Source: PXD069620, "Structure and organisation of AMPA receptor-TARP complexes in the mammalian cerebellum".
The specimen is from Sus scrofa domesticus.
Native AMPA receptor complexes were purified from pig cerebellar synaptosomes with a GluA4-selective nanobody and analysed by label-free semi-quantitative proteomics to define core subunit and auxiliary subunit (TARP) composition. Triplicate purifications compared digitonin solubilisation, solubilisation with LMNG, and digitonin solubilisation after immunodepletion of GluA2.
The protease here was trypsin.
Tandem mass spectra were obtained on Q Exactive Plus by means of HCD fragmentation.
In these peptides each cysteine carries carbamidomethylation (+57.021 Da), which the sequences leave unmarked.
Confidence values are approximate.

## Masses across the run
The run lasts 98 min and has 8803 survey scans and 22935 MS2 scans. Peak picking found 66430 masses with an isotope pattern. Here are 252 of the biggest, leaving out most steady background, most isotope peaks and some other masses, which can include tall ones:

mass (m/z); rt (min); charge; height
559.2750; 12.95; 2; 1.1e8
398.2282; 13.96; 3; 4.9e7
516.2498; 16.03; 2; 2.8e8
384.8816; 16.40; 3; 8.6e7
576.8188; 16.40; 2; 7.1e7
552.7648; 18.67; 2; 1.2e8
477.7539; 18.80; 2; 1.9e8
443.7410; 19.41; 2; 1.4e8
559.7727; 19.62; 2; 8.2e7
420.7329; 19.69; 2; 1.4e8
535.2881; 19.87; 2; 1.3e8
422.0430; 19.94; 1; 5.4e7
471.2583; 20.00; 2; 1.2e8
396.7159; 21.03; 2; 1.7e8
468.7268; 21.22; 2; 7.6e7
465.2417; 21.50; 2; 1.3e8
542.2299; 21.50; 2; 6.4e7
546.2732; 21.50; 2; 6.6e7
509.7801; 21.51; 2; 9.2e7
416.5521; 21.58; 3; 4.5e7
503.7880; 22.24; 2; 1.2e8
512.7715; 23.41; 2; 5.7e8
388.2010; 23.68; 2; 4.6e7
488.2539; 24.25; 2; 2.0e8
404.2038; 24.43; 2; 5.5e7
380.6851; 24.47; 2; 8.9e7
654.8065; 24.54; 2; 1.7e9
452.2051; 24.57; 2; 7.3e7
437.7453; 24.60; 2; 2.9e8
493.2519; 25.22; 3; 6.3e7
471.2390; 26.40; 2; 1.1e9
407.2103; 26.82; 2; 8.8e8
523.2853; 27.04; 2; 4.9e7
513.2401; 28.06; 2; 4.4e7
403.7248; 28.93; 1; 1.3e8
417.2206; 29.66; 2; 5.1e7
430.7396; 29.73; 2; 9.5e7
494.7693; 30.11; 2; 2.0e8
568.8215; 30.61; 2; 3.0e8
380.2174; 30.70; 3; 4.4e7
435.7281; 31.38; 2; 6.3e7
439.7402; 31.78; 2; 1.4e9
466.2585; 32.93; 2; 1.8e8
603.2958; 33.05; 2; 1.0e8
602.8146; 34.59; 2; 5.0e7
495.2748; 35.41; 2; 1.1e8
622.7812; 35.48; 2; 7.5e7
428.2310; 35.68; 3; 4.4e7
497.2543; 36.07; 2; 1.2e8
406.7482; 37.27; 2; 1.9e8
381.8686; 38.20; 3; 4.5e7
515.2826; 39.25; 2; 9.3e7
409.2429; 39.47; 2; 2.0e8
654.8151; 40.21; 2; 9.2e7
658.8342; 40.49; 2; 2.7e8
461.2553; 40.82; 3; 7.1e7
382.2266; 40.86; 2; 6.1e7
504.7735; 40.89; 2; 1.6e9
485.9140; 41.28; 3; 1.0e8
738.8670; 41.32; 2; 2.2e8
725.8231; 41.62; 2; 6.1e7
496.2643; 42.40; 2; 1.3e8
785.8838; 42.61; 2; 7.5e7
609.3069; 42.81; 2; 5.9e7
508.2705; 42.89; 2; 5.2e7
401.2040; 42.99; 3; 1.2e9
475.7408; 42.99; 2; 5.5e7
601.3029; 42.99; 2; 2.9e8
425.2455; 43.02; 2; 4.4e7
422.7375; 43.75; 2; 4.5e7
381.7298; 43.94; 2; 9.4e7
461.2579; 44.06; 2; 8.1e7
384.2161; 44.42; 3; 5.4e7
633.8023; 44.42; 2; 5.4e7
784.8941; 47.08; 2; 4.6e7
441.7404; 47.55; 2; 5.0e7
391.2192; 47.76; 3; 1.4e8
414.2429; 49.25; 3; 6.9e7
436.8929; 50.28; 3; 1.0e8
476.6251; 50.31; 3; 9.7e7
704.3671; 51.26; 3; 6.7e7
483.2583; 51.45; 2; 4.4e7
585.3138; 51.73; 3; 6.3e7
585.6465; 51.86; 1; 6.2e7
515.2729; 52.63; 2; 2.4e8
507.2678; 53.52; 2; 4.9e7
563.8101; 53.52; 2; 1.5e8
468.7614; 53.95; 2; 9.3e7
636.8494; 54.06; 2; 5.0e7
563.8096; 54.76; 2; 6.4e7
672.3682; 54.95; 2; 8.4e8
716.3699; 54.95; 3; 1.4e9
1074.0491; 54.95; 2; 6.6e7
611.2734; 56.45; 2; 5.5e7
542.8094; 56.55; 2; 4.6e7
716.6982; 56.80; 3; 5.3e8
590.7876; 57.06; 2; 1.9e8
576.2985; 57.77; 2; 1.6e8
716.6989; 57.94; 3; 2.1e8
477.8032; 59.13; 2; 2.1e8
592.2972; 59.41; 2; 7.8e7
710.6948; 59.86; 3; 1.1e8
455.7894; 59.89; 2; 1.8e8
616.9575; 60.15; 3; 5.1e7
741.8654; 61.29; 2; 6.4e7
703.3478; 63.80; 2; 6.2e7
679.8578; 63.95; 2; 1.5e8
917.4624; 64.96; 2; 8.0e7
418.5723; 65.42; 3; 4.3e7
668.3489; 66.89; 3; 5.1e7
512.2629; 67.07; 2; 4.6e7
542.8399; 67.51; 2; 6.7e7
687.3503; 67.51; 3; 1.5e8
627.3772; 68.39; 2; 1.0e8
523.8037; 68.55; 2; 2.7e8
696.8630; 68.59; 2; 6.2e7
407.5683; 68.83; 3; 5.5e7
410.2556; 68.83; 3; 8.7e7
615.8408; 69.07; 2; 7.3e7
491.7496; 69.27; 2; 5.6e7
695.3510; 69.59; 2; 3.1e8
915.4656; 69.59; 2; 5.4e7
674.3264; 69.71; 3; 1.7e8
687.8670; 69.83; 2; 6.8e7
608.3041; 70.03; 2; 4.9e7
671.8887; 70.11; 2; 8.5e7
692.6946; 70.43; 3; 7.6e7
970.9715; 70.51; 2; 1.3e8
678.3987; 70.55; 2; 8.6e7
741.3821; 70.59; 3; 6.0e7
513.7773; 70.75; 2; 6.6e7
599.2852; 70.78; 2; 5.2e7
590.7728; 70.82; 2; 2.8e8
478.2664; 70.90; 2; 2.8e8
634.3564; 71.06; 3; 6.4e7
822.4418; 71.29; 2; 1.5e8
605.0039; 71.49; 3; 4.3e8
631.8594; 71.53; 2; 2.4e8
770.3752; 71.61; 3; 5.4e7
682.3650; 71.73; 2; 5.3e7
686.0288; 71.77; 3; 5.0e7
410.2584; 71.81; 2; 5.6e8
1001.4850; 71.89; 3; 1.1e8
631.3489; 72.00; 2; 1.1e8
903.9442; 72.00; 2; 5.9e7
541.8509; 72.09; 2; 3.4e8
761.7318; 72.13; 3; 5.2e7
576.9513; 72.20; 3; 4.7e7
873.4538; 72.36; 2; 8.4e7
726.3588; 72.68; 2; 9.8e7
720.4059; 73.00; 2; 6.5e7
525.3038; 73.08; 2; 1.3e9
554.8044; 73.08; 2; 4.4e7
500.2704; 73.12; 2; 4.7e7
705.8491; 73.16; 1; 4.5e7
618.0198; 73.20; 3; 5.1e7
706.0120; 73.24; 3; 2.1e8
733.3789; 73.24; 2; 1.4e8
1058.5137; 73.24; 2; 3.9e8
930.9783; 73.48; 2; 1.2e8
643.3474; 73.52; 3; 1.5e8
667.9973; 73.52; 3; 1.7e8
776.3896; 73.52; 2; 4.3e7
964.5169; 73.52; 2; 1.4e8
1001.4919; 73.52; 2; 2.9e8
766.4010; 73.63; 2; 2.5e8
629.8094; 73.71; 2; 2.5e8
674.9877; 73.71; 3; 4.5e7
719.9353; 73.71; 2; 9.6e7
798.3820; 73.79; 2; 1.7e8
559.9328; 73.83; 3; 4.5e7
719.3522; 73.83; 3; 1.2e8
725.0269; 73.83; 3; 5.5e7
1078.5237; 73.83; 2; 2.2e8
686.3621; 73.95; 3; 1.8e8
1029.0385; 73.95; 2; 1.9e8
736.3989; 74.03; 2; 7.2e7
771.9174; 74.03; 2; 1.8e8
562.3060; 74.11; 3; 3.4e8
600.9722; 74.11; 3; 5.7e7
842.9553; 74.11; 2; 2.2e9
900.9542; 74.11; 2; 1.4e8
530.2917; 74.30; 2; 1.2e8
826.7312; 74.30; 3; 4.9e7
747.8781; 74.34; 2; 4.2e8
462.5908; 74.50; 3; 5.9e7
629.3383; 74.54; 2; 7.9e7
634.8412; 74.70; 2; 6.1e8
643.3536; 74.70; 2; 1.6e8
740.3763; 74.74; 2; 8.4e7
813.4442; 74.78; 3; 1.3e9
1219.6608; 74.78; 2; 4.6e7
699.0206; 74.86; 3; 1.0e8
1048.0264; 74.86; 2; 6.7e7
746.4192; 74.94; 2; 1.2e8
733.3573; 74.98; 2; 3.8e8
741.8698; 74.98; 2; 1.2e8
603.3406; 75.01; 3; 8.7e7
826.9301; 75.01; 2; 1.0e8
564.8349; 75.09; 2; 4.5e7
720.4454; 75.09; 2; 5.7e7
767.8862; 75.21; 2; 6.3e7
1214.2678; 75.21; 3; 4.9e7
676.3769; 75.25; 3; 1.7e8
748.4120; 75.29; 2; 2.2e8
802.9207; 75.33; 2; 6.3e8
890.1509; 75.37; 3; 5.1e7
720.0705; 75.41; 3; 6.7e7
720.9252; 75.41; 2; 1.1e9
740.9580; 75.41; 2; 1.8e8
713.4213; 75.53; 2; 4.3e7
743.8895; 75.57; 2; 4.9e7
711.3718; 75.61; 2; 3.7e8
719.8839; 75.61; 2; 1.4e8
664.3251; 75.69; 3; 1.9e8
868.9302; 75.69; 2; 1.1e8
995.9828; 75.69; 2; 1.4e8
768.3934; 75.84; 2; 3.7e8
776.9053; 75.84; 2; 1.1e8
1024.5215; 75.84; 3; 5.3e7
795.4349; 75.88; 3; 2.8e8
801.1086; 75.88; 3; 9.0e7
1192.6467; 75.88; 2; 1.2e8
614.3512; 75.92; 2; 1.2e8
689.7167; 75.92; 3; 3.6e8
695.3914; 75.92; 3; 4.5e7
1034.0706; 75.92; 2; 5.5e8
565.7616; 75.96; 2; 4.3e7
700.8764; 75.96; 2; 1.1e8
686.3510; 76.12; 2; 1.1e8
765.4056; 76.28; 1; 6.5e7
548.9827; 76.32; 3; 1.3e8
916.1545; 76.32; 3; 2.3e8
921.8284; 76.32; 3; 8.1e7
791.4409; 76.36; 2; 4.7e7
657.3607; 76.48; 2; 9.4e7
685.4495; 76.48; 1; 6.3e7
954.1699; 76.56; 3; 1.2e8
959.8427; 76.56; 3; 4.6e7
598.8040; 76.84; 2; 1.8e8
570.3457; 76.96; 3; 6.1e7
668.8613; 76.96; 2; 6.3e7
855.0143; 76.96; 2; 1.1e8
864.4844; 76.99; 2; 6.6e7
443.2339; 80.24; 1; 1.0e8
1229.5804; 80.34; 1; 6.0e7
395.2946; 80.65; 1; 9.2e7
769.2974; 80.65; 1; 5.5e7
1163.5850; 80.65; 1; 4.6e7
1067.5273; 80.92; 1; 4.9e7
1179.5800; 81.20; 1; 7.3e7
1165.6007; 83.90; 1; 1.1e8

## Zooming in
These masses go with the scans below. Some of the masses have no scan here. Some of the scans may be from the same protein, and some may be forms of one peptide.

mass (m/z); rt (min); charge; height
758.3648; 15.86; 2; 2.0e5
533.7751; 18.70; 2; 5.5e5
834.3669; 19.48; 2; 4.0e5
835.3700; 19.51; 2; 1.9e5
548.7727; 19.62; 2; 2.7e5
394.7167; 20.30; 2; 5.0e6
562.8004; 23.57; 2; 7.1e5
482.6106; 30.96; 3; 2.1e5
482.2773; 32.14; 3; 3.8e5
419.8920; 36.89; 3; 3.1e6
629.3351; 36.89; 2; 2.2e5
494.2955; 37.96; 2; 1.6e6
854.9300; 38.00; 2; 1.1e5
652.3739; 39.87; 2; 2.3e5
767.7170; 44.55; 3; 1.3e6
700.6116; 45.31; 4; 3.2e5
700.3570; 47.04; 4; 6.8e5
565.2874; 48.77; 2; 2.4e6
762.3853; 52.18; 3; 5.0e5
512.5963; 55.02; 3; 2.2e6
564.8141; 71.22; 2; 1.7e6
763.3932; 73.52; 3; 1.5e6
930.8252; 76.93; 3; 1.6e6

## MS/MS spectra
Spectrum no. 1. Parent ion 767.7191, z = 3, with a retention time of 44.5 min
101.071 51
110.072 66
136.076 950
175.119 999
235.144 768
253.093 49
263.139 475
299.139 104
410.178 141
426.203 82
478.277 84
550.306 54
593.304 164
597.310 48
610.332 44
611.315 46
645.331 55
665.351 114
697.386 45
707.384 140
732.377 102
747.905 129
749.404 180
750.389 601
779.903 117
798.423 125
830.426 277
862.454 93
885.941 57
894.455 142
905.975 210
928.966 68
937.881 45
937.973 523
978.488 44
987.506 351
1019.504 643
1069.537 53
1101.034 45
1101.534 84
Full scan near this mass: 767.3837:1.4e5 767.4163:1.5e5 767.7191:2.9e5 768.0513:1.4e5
Peak annotations: 175.119 = y1; 550.306 = y10++; 665.351 = y12++; 779.903 = y14++; 830.426 = y15++; 894.455 = y16++; 937.973 = y17++; 1019.504 = y18++; 1101.034 = y19++; 263.139 = b2; 426.203 = b3; 747.905 = y14-CH4SO++; 798.423 = y15-CH4SO++; 862.454 = y16-CH4SO++; 885.941 = y16-NH3++; 905.975 = y17-CH4SO++; 928.966 = y17-H2O++; 987.506 = y18-CH4SO++; 235.144 = a2; 101.071 = Q immonium; 136.076 = Y immonium; 1101.534 = y19++ iso1
Best hit: VYYSQTTQTESRPLM[Oxidation]GPGIR as its M+1 isotope
Reliability: 80%
Not ruled out: VYYSQTTQTESRPLMGP[Oxidation]GIR as its M+1 isotope 10%
From: Potassium inwardly rectifying channel subfamily J member 10 (KCNJ10, A0A8D0QMI0)

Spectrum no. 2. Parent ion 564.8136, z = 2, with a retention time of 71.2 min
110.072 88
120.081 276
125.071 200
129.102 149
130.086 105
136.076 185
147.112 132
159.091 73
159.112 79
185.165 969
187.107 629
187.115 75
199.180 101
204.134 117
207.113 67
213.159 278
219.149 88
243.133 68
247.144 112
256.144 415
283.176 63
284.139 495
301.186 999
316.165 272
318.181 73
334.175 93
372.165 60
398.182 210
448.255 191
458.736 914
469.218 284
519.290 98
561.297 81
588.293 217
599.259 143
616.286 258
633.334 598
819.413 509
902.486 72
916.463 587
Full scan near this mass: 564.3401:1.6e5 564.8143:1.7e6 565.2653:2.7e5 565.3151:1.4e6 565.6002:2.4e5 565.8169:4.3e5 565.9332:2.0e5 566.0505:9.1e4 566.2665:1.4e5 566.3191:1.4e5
Peak annotations: 147.112 = y1; 204.134 = y2; 301.186 = y3; 448.255 = y4; 519.290 = y5; 633.334 = y6; 819.413 = y7; 916.463 = y8; 458.736 = y8++; 213.159 = b2; 129.102 = y1-H2O; 130.086 = y1-NH3; 187.107 = y2-NH3; 283.176 = y3-H2O; 185.165 = a2; 256.144 = int(PW-CO); 284.139 = int(PW); 316.165 = int(AFP); 372.165 = int(WNA); 398.182 = int(PWN); 469.218 = int(PWNA); 616.286 = int(PWNAF); 120.081 = F immonium; 159.091 = W immonium
Best hit: VLPWNAFPGK
Reliability: 99%
Not ruled out: none
From: Myelin proteolipid protein (PLP1, Q712P7)

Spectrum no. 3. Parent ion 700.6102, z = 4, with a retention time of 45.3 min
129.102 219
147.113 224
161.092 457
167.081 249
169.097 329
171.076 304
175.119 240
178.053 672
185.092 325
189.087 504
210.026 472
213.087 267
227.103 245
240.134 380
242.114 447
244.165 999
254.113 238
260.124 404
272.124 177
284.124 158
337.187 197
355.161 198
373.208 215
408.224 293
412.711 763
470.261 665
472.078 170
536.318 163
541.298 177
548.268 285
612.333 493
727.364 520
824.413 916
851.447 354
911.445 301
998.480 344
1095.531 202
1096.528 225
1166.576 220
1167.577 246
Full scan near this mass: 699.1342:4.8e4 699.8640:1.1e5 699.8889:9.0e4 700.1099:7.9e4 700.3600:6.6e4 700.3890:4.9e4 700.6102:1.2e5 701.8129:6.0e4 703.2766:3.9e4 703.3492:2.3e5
Peak annotations: 147.113 = y1; 244.165 = y2; 470.261 = y4; 541.298 = y5; 612.333 = y6; 727.364 = y7; 824.413 = y8; 412.711 = y8++; 911.445 = y9; 998.480 = y10; 1095.531 = y11; 548.268 = y11++; 189.087 = b2; 260.124 = b3; 373.208 = b4; 1166.576 = b11; 851.447 = b17++; 129.102 = y1-H2O; 171.076 = b2-H2O; 242.114 = b3-H2O; 161.092 = a2; 167.081 = int(PS-H2O); 169.097 = int(PA); 185.092 = int(PS); 213.087 = int(PD); 227.103 = int(PE); 240.134 = int(APA); 254.113 = int(PSS-H2O); 272.124 = int(PSS); 284.124 = int(PDA); 337.187 = int(PAPA); 355.161 = int(PDAA); 408.224 = int(PAPAA); 1096.528 = y11 iso1; 1167.577 = b11 iso1
Best hit: TSALLDNHSNLKPAPAAPSSPDAAPEPK as its M+3 isotope
Reliability: 95%
Not ruled out: none
From: Cell cycle exit and neuronal differentiation protein 1 (CEND1, Q29026)

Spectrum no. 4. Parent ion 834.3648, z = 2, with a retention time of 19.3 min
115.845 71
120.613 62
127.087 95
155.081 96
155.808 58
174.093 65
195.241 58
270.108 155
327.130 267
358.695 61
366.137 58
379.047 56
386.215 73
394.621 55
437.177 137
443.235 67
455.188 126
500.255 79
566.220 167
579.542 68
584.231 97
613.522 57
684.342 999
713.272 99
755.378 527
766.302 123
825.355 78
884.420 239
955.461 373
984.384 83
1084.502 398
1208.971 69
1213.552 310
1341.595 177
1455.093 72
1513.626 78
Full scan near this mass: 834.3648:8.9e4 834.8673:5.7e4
Peak annotations: 386.215 = y4; 443.235 = y5; 500.255 = y6; 684.342 = y8; 755.378 = y9; 884.420 = y10; 955.461 = y11; 1084.502 = y12; 1213.552 = y13; 1341.595 = y15; 155.081 = b2; 327.130 = b4; 455.188 = b6; 584.231 = b7; 713.272 = b8; 984.384 = b11; 366.137 = b5-H2O; 437.177 = b6-H2O; 566.220 = b7-H2O; 766.302 = b9-H2O; 127.087 = a2; 825.355 = precursor-H2O++; 270.108 = int(PGD)
Best hit: GPGDGAEEAEAPSGGPGGR
Reliability: 99%
Not ruled out: none
From: Cell cycle exit and neuronal differentiation protein 1 (CEND1, Q29026)

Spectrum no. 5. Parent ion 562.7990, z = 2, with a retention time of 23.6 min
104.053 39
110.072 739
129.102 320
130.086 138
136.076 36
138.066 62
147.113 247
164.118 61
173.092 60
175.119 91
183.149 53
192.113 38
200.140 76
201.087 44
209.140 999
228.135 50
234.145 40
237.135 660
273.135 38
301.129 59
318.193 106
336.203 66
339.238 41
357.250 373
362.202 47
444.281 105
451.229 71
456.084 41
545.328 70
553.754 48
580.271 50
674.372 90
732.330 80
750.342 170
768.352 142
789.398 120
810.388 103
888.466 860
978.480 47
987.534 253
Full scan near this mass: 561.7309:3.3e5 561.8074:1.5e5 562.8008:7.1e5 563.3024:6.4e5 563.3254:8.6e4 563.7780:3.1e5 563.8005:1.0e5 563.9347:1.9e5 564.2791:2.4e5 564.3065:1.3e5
Peak annotations: 147.113 = y1; 357.250 = y3; 444.281 = y4; 545.328 = y5; 674.372 = y6; 789.398 = y7; 888.466 = y8; 987.534 = y9; 237.135 = b2; 336.203 = b3; 451.229 = b4; 580.271 = b5; 768.352 = b7; 978.480 = b9; 129.102 = y1-H2O; 130.086 = y1-NH3; 339.238 = y3-H2O; 318.193 = b3-H2O; 750.342 = b7-H2O; 209.140 = a2; 110.072 = H immonium
Best hit: HVVDETSPLK
Reliability: 99%
Not ruled out: none
From: Potassium inwardly rectifying channel subfamily J member 10 (KCNJ10, A0A8D0QMI0)

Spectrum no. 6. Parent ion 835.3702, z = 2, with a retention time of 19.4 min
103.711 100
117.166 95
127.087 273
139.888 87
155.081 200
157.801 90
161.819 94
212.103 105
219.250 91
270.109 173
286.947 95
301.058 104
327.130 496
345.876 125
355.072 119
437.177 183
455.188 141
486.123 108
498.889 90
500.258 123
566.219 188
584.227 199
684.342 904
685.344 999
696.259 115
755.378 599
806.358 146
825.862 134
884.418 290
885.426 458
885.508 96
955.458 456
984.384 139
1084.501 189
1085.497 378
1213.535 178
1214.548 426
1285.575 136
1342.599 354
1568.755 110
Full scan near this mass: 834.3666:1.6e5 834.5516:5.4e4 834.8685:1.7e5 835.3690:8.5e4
Peak annotations: 500.258 = y6; 684.342 = y8; 755.378 = y9; 884.418 = y10; 955.458 = y11; 1084.501 = y12; 1213.535 = y13; 155.081 = b2; 212.103 = b3; 327.130 = b4; 455.188 = b6; 584.227 = b7; 984.384 = b11; 437.177 = b6-H2O; 566.219 = b7-H2O; 127.087 = a2; 270.109 = int(PGD); 685.344 = y8 iso1; 885.426 = y10 iso1; 1085.497 = y12 iso1; 1214.548 = y13 iso1
Best hit: GPGDGAEEAEAPSGGPGGR as its M+2 isotope
Reliability: 99%
Not ruled out: none
From: Cell cycle exit and neuronal differentiation protein 1 (CEND1, Q29026)

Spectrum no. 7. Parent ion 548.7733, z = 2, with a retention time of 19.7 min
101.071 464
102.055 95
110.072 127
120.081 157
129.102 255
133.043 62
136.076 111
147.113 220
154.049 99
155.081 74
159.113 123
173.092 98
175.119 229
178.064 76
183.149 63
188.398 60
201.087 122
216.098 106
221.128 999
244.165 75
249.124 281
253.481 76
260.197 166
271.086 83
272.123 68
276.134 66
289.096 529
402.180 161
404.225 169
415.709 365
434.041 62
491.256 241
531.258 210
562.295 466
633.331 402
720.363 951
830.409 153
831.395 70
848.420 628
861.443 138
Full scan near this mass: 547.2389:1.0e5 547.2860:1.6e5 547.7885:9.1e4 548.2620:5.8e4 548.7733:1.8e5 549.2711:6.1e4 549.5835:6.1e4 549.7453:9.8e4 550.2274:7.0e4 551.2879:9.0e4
Peak annotations: 175.119 = y1; 404.225 = y4; 491.256 = y5; 562.295 = y6; 633.331 = y7; 720.363 = y8; 848.420 = y9; 249.124 = b2; 830.409 = y9-H2O; 831.395 = y9-NH3; 415.709 = y9-H2O++; 221.128 = a2; 216.098 = int(QS); 276.134 = int(FQ); 101.071 = Q immonium; 120.081 = F immonium
Best hit: TFQSAASSAAR
Reliability: 99%
Not ruled out: none
From: Secretory carrier-associated membrane protein (A0A8D0PDH6)

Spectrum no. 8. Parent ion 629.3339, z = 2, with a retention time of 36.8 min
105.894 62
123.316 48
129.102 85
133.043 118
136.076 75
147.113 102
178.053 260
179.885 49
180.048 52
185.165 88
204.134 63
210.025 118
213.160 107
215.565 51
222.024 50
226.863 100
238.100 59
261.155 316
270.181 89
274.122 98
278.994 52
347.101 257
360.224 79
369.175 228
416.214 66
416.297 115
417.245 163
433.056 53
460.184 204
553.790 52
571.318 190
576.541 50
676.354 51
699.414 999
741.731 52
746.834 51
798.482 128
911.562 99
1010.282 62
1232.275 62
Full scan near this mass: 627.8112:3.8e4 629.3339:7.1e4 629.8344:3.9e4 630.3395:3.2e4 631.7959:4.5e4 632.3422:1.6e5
Peak annotations: 147.113 = y1; 416.297 = y3; 699.414 = y6; 798.482 = y7; 911.562 = y8; 347.101 = b3; 460.184 = b4; 129.102 = y1-H2O; 133.043 = C(cam) immonium
Best hit: ADCLVPGEIRK
Reliability: 99%
Not ruled out: none
From: Septin (A0A8D2CJA6)

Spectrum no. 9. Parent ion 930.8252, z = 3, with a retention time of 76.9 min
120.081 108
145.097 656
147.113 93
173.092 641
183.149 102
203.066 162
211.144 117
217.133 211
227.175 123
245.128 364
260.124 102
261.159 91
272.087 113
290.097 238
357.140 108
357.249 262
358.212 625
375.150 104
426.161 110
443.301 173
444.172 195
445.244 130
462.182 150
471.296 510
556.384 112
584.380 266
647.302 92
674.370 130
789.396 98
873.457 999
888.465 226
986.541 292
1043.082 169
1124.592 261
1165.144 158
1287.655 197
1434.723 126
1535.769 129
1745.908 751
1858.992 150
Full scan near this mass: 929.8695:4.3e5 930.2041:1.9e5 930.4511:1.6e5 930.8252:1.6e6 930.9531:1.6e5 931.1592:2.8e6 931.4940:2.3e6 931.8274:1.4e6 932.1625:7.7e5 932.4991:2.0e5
Compared with scan 5, the neutral mass is about 1665.87 Da heavier. Shared peaks include scan 5's y1, y3, y6, y7 and y8.
Peak annotations: 147.113 = y1; 357.249 = y3; 674.370 = y6; 789.396 = y7; 888.465 = y8; 1124.592 = y10; 1287.655 = y11; 1434.723 = y12; 1535.769 = y13; 1745.908 = y15; 873.457 = y15++; 1858.992 = y16; 986.541 = y17++; 1043.082 = y18++; 1165.144 = y20++; 173.092 = b2; 260.124 = b3; 375.150 = b4; 462.182 = b5; 357.140 = b4-H2O; 444.172 = b5-H2O; 145.097 = a2; 183.149 = int(LP-CO); 203.066 = int(SD); 211.144 = int(LP); 217.133 = int(PF-CO); 227.175 = int(LI); 245.128 = int(PF); 261.159 = int(FL); 272.087 = int(SDS-H2O); 290.097 = int(SDS); 358.212 = int(PFL); 445.244 = int(SPFL); 471.296 = int(PFLI); 584.380 = int(PFLIL); 120.081 = F immonium
Best hit: TASDSPFLILPLTFYHVVDETSPLK
Reliability: 99%
Not ruled out: none
From: Potassium inwardly rectifying channel subfamily J member 10 (KCNJ10, A0A8D0QMI0)

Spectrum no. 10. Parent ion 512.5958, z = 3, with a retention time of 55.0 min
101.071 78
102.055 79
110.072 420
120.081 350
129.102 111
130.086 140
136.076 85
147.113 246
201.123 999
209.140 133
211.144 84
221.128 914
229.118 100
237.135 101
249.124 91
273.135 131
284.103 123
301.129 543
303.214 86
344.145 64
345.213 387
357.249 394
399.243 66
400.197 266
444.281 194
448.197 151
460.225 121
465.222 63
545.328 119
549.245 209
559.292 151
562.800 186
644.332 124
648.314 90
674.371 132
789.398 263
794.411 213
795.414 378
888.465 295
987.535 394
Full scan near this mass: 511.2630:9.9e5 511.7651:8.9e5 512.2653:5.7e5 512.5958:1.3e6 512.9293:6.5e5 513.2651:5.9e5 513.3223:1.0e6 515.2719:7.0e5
Against scan 5, this peptide measures about 411.18 Da heavier. Shared peaks include that scan's y1, y3, y4, y5, y6, y7, y8 and y9. Shifted by that mass: that scan's b2 to 648.314 (b5 here).
Peak annotations: 147.113 = y1; 357.249 = y3; 444.281 = y4; 545.328 = y5; 674.371 = y6; 789.398 = y7; 888.465 = y8; 987.535 = y9; 562.800 = y10++; 644.332 = y11++; 249.124 = b2; 549.245 = b4; 648.314 = b5; 129.102 = y1-H2O; 130.086 = y1-NH3; 221.128 = a2; 209.140 = int(HV-CO); 211.144 = int(PL); 237.135 = int(HV); 273.135 = int(YH-CO); 301.129 = int(YH); 344.145 = int(VDE); 400.197 = int(YHV); 448.197 = int(FYH); 102.055 = E immonium; 110.072 = H immonium; 120.081 = F immonium; 136.076 = Y immonium
Best hit: TFYHVVDETSPLK
Reliability: 99%
Not ruled out: none
From: Potassium inwardly rectifying channel subfamily J member 10 (KCNJ10, A0A8D0QMI0)

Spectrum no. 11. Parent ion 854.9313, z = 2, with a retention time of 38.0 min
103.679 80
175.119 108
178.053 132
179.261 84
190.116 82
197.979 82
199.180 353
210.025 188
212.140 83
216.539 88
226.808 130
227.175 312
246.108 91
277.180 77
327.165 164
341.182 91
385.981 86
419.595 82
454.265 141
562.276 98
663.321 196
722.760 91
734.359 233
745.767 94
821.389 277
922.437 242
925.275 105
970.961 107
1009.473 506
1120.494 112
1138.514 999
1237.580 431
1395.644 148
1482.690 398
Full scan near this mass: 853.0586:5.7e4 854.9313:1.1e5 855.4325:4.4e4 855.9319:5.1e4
Peak annotations: 175.119 = y1; 562.276 = y4; 663.321 = y5; 734.359 = y6; 821.389 = y7; 922.437 = y8; 1009.473 = y9; 1138.514 = y10; 1237.580 = y11; 1395.644 = y13; 1482.690 = y14; 227.175 = b2; 1120.494 = y10-H2O; 454.265 = b5-H2O; 199.180 = a2; 246.108 = int(SGT)
Best hit: ILSGTVESTSATCQVR
Reliability: 99%
Not ruled out: none
From: Potassium inwardly rectifying channel subfamily J member 10 (KCNJ10, A0A8D0QMI0)

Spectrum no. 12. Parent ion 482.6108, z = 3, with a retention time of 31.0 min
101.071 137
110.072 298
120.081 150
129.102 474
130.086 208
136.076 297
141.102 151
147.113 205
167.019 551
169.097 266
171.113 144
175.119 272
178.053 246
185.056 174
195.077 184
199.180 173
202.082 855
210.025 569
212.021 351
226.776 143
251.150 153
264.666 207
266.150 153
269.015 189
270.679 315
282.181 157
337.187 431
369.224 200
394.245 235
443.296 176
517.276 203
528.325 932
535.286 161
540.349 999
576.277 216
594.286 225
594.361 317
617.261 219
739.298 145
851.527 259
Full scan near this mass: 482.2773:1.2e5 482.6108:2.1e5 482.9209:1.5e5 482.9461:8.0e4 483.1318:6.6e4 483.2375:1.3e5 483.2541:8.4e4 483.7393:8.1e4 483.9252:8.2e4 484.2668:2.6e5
Peak annotations: 147.113 = y1; 443.296 = y4; 540.349 = y5; 270.679 = y5++; 851.527 = y8; 594.361 = y12++; 594.286 = b6; 129.102 = y1-H2O; 130.086 = y1-NH3; 576.277 = b6-H2O; 101.071 = a1; 266.150 = int(PPA); 337.187 = int(PPAA); 394.245 = int(PPAK); 535.286 = int(PPAAPT)
Best hit: QEPPAAPTLPPAKK as its M+1 isotope
Reliability: 90%
Not ruled out: none
From: Cell cycle exit and neuronal differentiation protein 1 (CEND1, Q29026)

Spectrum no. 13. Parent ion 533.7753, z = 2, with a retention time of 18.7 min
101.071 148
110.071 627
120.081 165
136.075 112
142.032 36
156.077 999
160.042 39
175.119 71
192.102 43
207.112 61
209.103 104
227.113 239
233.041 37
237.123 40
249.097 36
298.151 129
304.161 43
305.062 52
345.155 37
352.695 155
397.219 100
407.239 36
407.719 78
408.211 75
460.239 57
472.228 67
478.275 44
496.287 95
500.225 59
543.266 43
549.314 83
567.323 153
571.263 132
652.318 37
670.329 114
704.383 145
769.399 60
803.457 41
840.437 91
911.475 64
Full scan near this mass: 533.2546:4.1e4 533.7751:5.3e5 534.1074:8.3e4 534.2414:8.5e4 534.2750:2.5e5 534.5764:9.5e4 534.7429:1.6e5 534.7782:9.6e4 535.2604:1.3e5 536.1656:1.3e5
Peak annotations: 156.077 = y1; 227.113 = y2; 298.151 = y3; 397.219 = y4; 496.287 = y5; 567.323 = y6; 704.383 = y7; 352.695 = y7++; 460.239 = y9++; 500.225 = b4; 571.263 = b5; 670.329 = b6; 769.399 = b7; 840.437 = b8; 911.475 = b9; 209.103 = y2-H2O; 408.211 = y8-NH3++; 345.155 = b3-H2O; 652.318 = b6-H2O; 207.112 = a2; 472.228 = a4; 543.266 = a5; 407.239 = int(HAVV); 101.071 = Q immonium; 110.071 = H immonium; 120.081 = F immonium
Best hit: FSQHAVVAAH
Reliability: 99%
Not ruled out: none
From: Potassium inwardly rectifying channel subfamily J member 10 (KCNJ10, A0A8D0QMI0)

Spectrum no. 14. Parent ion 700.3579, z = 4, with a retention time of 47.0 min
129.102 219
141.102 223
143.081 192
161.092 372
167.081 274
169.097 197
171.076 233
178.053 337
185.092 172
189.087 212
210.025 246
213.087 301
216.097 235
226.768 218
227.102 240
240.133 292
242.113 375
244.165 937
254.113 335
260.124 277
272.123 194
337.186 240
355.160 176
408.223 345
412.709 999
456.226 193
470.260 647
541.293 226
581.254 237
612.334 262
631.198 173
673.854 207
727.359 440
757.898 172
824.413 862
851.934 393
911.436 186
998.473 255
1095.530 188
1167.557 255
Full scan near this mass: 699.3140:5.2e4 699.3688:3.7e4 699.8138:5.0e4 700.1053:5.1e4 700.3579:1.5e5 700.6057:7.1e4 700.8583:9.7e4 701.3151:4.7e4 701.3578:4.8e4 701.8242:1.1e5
Peak annotations: 244.165 = y2; 470.260 = y4; 541.293 = y5; 612.334 = y6; 727.359 = y7; 824.413 = y8; 412.709 = y8++; 911.436 = y9; 456.226 = y9++; 998.473 = y10; 1095.530 = y11; 189.087 = b2; 260.124 = b3; 1167.557 = b11; 851.934 = b17++; 129.102 = y1-H2O; 171.076 = b2-H2O; 242.113 = b3-H2O; 161.092 = a2; 141.102 = int(PA-CO); 143.081 = int(AA); 167.081 = int(PS-H2O); 169.097 = int(PA); 185.092 = int(PS); 213.087 = int(PD); 227.102 = int(PE); 240.133 = int(APA); 254.113 = int(PSS-H2O); 272.123 = int(PSS); 337.186 = int(PAPA); 355.160 = int(PDAA); 408.223 = int(PAPAA); 581.254 = int(PDAAPE)
Best hit: TSALLDN[Deamidated]HSNLKPAPAAPSSPDAAPEPK as its M+1 isotope
Reliability: 50%
Not ruled out: TSALLDNHSN[Deamidated]LKPAPAAPSSPDAAPEPK as its M+1 isotope 40%
From: Cell cycle exit and neuronal differentiation protein 1 (CEND1, Q29026)

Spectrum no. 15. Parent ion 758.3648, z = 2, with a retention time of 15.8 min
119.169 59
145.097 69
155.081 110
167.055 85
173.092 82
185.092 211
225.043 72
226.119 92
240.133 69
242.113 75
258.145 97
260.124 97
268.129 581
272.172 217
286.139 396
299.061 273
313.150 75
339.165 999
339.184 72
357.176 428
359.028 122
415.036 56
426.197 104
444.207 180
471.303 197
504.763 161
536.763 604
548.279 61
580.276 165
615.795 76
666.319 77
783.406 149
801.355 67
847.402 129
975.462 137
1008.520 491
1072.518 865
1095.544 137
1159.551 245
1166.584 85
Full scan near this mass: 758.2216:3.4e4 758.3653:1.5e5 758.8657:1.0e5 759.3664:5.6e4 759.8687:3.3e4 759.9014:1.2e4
Peak annotations: 272.172 = y2; 471.303 = y4; 847.402 = y8; 975.462 = y10; 1072.518 = y11; 536.763 = y11++; 1159.551 = y12; 580.276 = y12++; 615.795 = y13++; 666.319 = y14++; 185.092 = b2; 286.139 = b3; 357.176 = b4; 444.207 = b5; 783.406 = y8-CH4SO; 1008.520 = y11-CH4SO; 504.763 = y11-CH4SO++; 1095.544 = y12-CH4SO; 548.279 = y12-CH4SO++; 1166.584 = y13-CH4SO; 268.129 = b3-H2O; 339.165 = b4-H2O; 426.197 = b5-H2O; 258.145 = a3; 145.097 = int(AT-CO); 155.081 = int(PG); 173.092 = int(AT); 226.119 = int(PGA); 242.113 = int(SPG); 260.124 = int(TAS); 313.150 = int(ASPG)
Best hit: [Acetyl]-AATASPGAGGM[Oxidation]DAKPR
Reliability: 99%
Not ruled out: none
From: Mitochondrial 2-oxoglutarate/malate carrier protein (SLC25A11, A0A0B8RT73)

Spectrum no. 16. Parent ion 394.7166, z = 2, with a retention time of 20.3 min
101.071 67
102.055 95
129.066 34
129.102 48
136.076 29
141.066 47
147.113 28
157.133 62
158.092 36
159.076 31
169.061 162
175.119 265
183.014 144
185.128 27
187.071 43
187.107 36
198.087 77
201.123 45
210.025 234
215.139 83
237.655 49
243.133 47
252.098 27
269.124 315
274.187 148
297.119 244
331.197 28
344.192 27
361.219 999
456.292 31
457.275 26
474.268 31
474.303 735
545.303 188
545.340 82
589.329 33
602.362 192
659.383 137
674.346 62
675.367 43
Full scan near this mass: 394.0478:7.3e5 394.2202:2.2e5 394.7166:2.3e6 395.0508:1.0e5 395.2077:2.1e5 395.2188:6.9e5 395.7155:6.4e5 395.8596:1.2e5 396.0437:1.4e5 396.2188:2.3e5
Peak annotations: 175.119 = y1; 274.187 = y2; 361.219 = y3; 474.303 = y4; 237.655 = y4++; 545.340 = y5; 602.362 = y6; 659.383 = y7; 187.071 = b2; 158.092 = y1-NH3; 344.192 = y3-NH3; 456.292 = y4-H2O; 457.275 = y4-NH3; 169.061 = b2-H2O; 297.119 = b4-H2O; 102.055 = a1; 159.076 = a2; 101.071 = int(GA-CO); 129.066 = int(GA); 157.133 = int(AL-CO); 185.128 = int(AL); 187.107 = int(SV); 201.123 = int(LS)
Best hit: EGGALSVR
Reliability: 99%
Not ruled out: none
From: Potassium inwardly rectifying channel subfamily J member 10 (KCNJ10, A0A8D0QMI0)

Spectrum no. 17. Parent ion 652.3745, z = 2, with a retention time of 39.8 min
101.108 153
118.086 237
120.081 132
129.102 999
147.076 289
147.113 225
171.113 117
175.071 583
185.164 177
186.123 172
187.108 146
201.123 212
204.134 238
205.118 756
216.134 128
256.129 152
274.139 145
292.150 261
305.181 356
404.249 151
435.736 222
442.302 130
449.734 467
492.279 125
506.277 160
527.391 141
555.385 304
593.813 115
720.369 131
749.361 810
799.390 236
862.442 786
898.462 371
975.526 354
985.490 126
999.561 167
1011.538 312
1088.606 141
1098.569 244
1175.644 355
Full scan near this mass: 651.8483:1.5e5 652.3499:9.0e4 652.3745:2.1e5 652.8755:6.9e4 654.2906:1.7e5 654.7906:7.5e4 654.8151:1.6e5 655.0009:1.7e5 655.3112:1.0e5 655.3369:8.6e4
Peak annotations: 147.113 = y1; 204.134 = y2; 305.181 = y3; 404.249 = y4; 749.361 = y7; 862.442 = y8; 975.526 = y9; 1088.606 = y10; 1175.644 = y11; 216.134 = b2; 442.302 = b4; 555.385 = b5; 999.561 = b9; 129.102 = y1-H2O; 186.123 = y2-H2O; 187.108 = y2-NH3; 101.108 = a1; 527.391 = a5
Best hit: KSLLIGCQVTGK
Reliability: 99%
Not ruled out: none
From: Potassium inwardly rectifying channel subfamily J member 10 (KCNJ10, A0A8D0QMI0)

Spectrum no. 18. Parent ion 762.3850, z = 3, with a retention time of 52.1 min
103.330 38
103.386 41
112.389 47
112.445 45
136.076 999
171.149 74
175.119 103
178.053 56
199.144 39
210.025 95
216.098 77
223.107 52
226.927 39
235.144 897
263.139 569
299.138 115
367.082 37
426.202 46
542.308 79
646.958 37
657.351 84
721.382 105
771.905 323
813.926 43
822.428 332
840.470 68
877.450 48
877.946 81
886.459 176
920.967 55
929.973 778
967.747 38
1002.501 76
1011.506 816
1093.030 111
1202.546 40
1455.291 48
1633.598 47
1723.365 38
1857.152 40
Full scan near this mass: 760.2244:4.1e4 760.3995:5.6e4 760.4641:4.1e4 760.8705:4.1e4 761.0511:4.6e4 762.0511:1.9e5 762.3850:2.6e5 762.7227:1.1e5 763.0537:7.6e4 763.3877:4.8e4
Peak annotations: 175.119 = y1; 840.470 = y8; 542.308 = y10++; 657.351 = y12++; 721.382 = y13++; 771.905 = y14++; 822.428 = y15++; 886.459 = y16++; 929.973 = y17++; 1011.506 = y18++; 1093.030 = y19++; 263.139 = b2; 426.202 = b3; 877.450 = y16-H2O++; 877.946 = y16-NH3++; 920.967 = y17-H2O++; 1002.501 = y18-H2O++; 235.144 = a2; 216.098 = int(SQ); 136.076 = Y immonium
Best hit: VYYSQTTQTESRPLMGPGIR as its M+1 isotope
Reliability: 99%
Not ruled out: none
From: Potassium inwardly rectifying channel subfamily J member 10 (KCNJ10, A0A8D0QMI0)

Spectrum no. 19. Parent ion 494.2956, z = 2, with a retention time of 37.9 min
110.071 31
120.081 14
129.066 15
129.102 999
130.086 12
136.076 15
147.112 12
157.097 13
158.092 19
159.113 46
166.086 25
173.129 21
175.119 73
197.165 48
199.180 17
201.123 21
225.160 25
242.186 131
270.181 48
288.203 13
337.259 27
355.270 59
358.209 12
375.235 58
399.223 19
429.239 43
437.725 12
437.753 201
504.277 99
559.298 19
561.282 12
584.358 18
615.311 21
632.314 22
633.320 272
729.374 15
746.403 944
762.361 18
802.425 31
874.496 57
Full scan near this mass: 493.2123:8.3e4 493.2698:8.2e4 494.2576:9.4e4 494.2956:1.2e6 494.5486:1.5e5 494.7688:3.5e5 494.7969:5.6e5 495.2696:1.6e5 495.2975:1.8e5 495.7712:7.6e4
Peak annotations: 175.119 = y1; 288.203 = y2; 375.235 = y3; 504.277 = y4; 633.320 = y5; 746.403 = y6; 874.496 = y7; 437.753 = y7++; 242.186 = b2; 355.270 = b3; 158.092 = y1-NH3; 358.209 = y3-NH3; 615.311 = y5-H2O; 729.374 = y6-NH3; 429.239 = y7-NH3++; 225.160 = b2-NH3; 337.259 = b3-H2O; 173.129 = int(SL-CO); 201.123 = int(SL)
Best hit: LKLEESLR
Reliability: 99%
Not ruled out: none
From: Potassium inwardly rectifying channel subfamily J member 10 (KCNJ10, A0A8D0QMI0)

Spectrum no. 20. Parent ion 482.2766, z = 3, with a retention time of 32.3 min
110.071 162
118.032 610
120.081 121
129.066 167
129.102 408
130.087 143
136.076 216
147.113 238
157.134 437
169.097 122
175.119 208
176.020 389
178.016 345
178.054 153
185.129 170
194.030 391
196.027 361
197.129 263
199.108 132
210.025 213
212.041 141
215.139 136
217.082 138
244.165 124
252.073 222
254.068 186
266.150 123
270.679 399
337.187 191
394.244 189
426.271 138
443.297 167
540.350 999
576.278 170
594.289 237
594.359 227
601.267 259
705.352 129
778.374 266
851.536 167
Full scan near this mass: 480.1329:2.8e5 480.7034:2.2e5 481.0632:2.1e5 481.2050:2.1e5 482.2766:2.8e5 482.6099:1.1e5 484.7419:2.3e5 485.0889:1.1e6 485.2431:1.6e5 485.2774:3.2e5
Peak annotations: 147.113 = y1; 443.297 = y4; 540.350 = y5; 270.679 = y5++; 851.536 = y8; 426.271 = y8++; 594.359 = y12++; 594.289 = b6; 129.102 = y1-H2O; 130.087 = y1-NH3; 576.278 = b6-H2O; 266.150 = int(PPA); 337.187 = int(PPAA); 394.244 = int(PPAK)
Best hit: QEPPAAPTLPPAKK
Reliability: 90%
Not ruled out: none
From: Cell cycle exit and neuronal differentiation protein 1 (CEND1, Q29026)

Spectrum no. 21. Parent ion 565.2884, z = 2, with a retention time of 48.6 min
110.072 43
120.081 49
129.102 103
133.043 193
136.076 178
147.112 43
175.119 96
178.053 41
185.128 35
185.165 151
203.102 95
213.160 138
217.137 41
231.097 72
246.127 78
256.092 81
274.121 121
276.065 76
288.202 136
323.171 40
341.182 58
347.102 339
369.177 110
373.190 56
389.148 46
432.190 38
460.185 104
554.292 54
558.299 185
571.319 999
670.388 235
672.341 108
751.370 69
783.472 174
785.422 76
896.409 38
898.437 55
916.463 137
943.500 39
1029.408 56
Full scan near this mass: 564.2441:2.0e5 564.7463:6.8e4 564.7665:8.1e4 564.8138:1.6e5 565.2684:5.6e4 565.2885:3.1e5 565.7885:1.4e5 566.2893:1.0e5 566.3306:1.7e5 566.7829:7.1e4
Compared with scan 8, the neutral mass is about 128.09 Da lighter. The peaks in common include that scan's b3 and b4. Shifted by that mass: that scan's y3 to 288.202 (y2 here), y6 to 571.319 (y5 here), y7 to 670.388 (y6 here), y8 to 783.472 (y7 here).
Peak annotations: 175.119 = y1; 288.202 = y2; 571.319 = y5; 670.388 = y6; 783.472 = y7; 943.500 = y8; 347.102 = b3; 460.185 = b4; 554.292 = y5-NH3; 432.190 = a4; 185.165 = int(LV-CO); 213.160 = int(LV); 246.127 = int(CL-CO); 274.121 = int(CL); 276.065 = int(DC); 373.190 = int(CLV); 389.148 = int(DCL); 133.043 = C(cam) immonium
Best hit: ADCLVPGEIR
Reliability: 99%
Not ruled out: none
From: Septin (A0A8D2CJA6)

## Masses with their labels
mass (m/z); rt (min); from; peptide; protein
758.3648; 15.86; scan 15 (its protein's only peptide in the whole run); [Acetyl]-AATASPGAGGM[Oxidation]DAKPR; SLC25A11 (rests on one peptide)
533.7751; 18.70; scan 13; FSQHAVVAAH; KCNJ10
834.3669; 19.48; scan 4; GPGDGAEEAEAPSGGPGGR; CEND1
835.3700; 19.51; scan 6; GPGDGAEEAEAPSGGPGGR as its M+2 isotope; CEND1
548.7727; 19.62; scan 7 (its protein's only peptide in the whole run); TFQSAASSAAR; Secretory carrier-associated membrane protein (A0A8D0PDH6) (rests on one peptide)
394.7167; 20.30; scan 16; EGGALSVR; KCNJ10
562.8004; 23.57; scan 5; HVVDETSPLK; KCNJ10
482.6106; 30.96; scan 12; QEPPAAPTLPPAKK as its M+1 isotope; CEND1
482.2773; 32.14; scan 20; QEPPAAPTLPPAKK; CEND1
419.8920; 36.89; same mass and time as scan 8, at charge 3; ADCLVPGEIRK; Septin (A0A8D2CJA6)
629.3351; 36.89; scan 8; ADCLVPGEIRK; Septin (A0A8D2CJA6)
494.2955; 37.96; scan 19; LKLEESLR; KCNJ10
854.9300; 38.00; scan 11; ILSGTVESTSATCQVR; KCNJ10
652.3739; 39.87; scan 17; KSLLIGCQVTGK; KCNJ10
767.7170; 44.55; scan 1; VYYSQTTQTESRPLM[Oxidation]GPGIR as its M+1 isotope (site uncertain); KCNJ10
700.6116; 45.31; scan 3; TSALLDNHSNLKPAPAAPSSPDAAPEPK as its M+3 isotope; CEND1
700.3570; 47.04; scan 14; TSALLDN[Deamidated]HSNLKPAPAAPSSPDAAPEPK as its M+1 isotope (uncertain); CEND1
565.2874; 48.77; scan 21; ADCLVPGEIR; Septin (A0A8D2CJA6)
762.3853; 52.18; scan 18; VYYSQTTQTESRPLMGPGIR as its M+1 isotope; KCNJ10
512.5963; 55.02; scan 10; TFYHVVDETSPLK; KCNJ10
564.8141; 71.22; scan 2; VLPWNAFPGK; PLP1
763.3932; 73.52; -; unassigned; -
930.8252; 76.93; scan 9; TASDSPFLILPLTFYHVVDETSPLK; KCNJ10

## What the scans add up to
- Scans 1, 5, 9, 10, 11, 13, 16, 17, 18 and 19: 9 peptides of Potassium inwardly rectifying channel subfamily J member 10 (KCNJ10, A0A8D0QMI0). These scans cover residues 7-26, 181-190, 205-216, 242-266, 282-297, 355-362 and 368-375 of its 379 residues.
- Scans 3, 4, 6, 12, 14 and 20: 3 peptides of Cell cycle exit and neuronal differentiation protein 1 (CEND1, Q29026). These scans cover residues 45-105 of its 140 residues.
- Scans 8 and 21: 2 peptides of Septin (A0A8D2CJA6). These scans cover residues 191-201 of its 397 residues.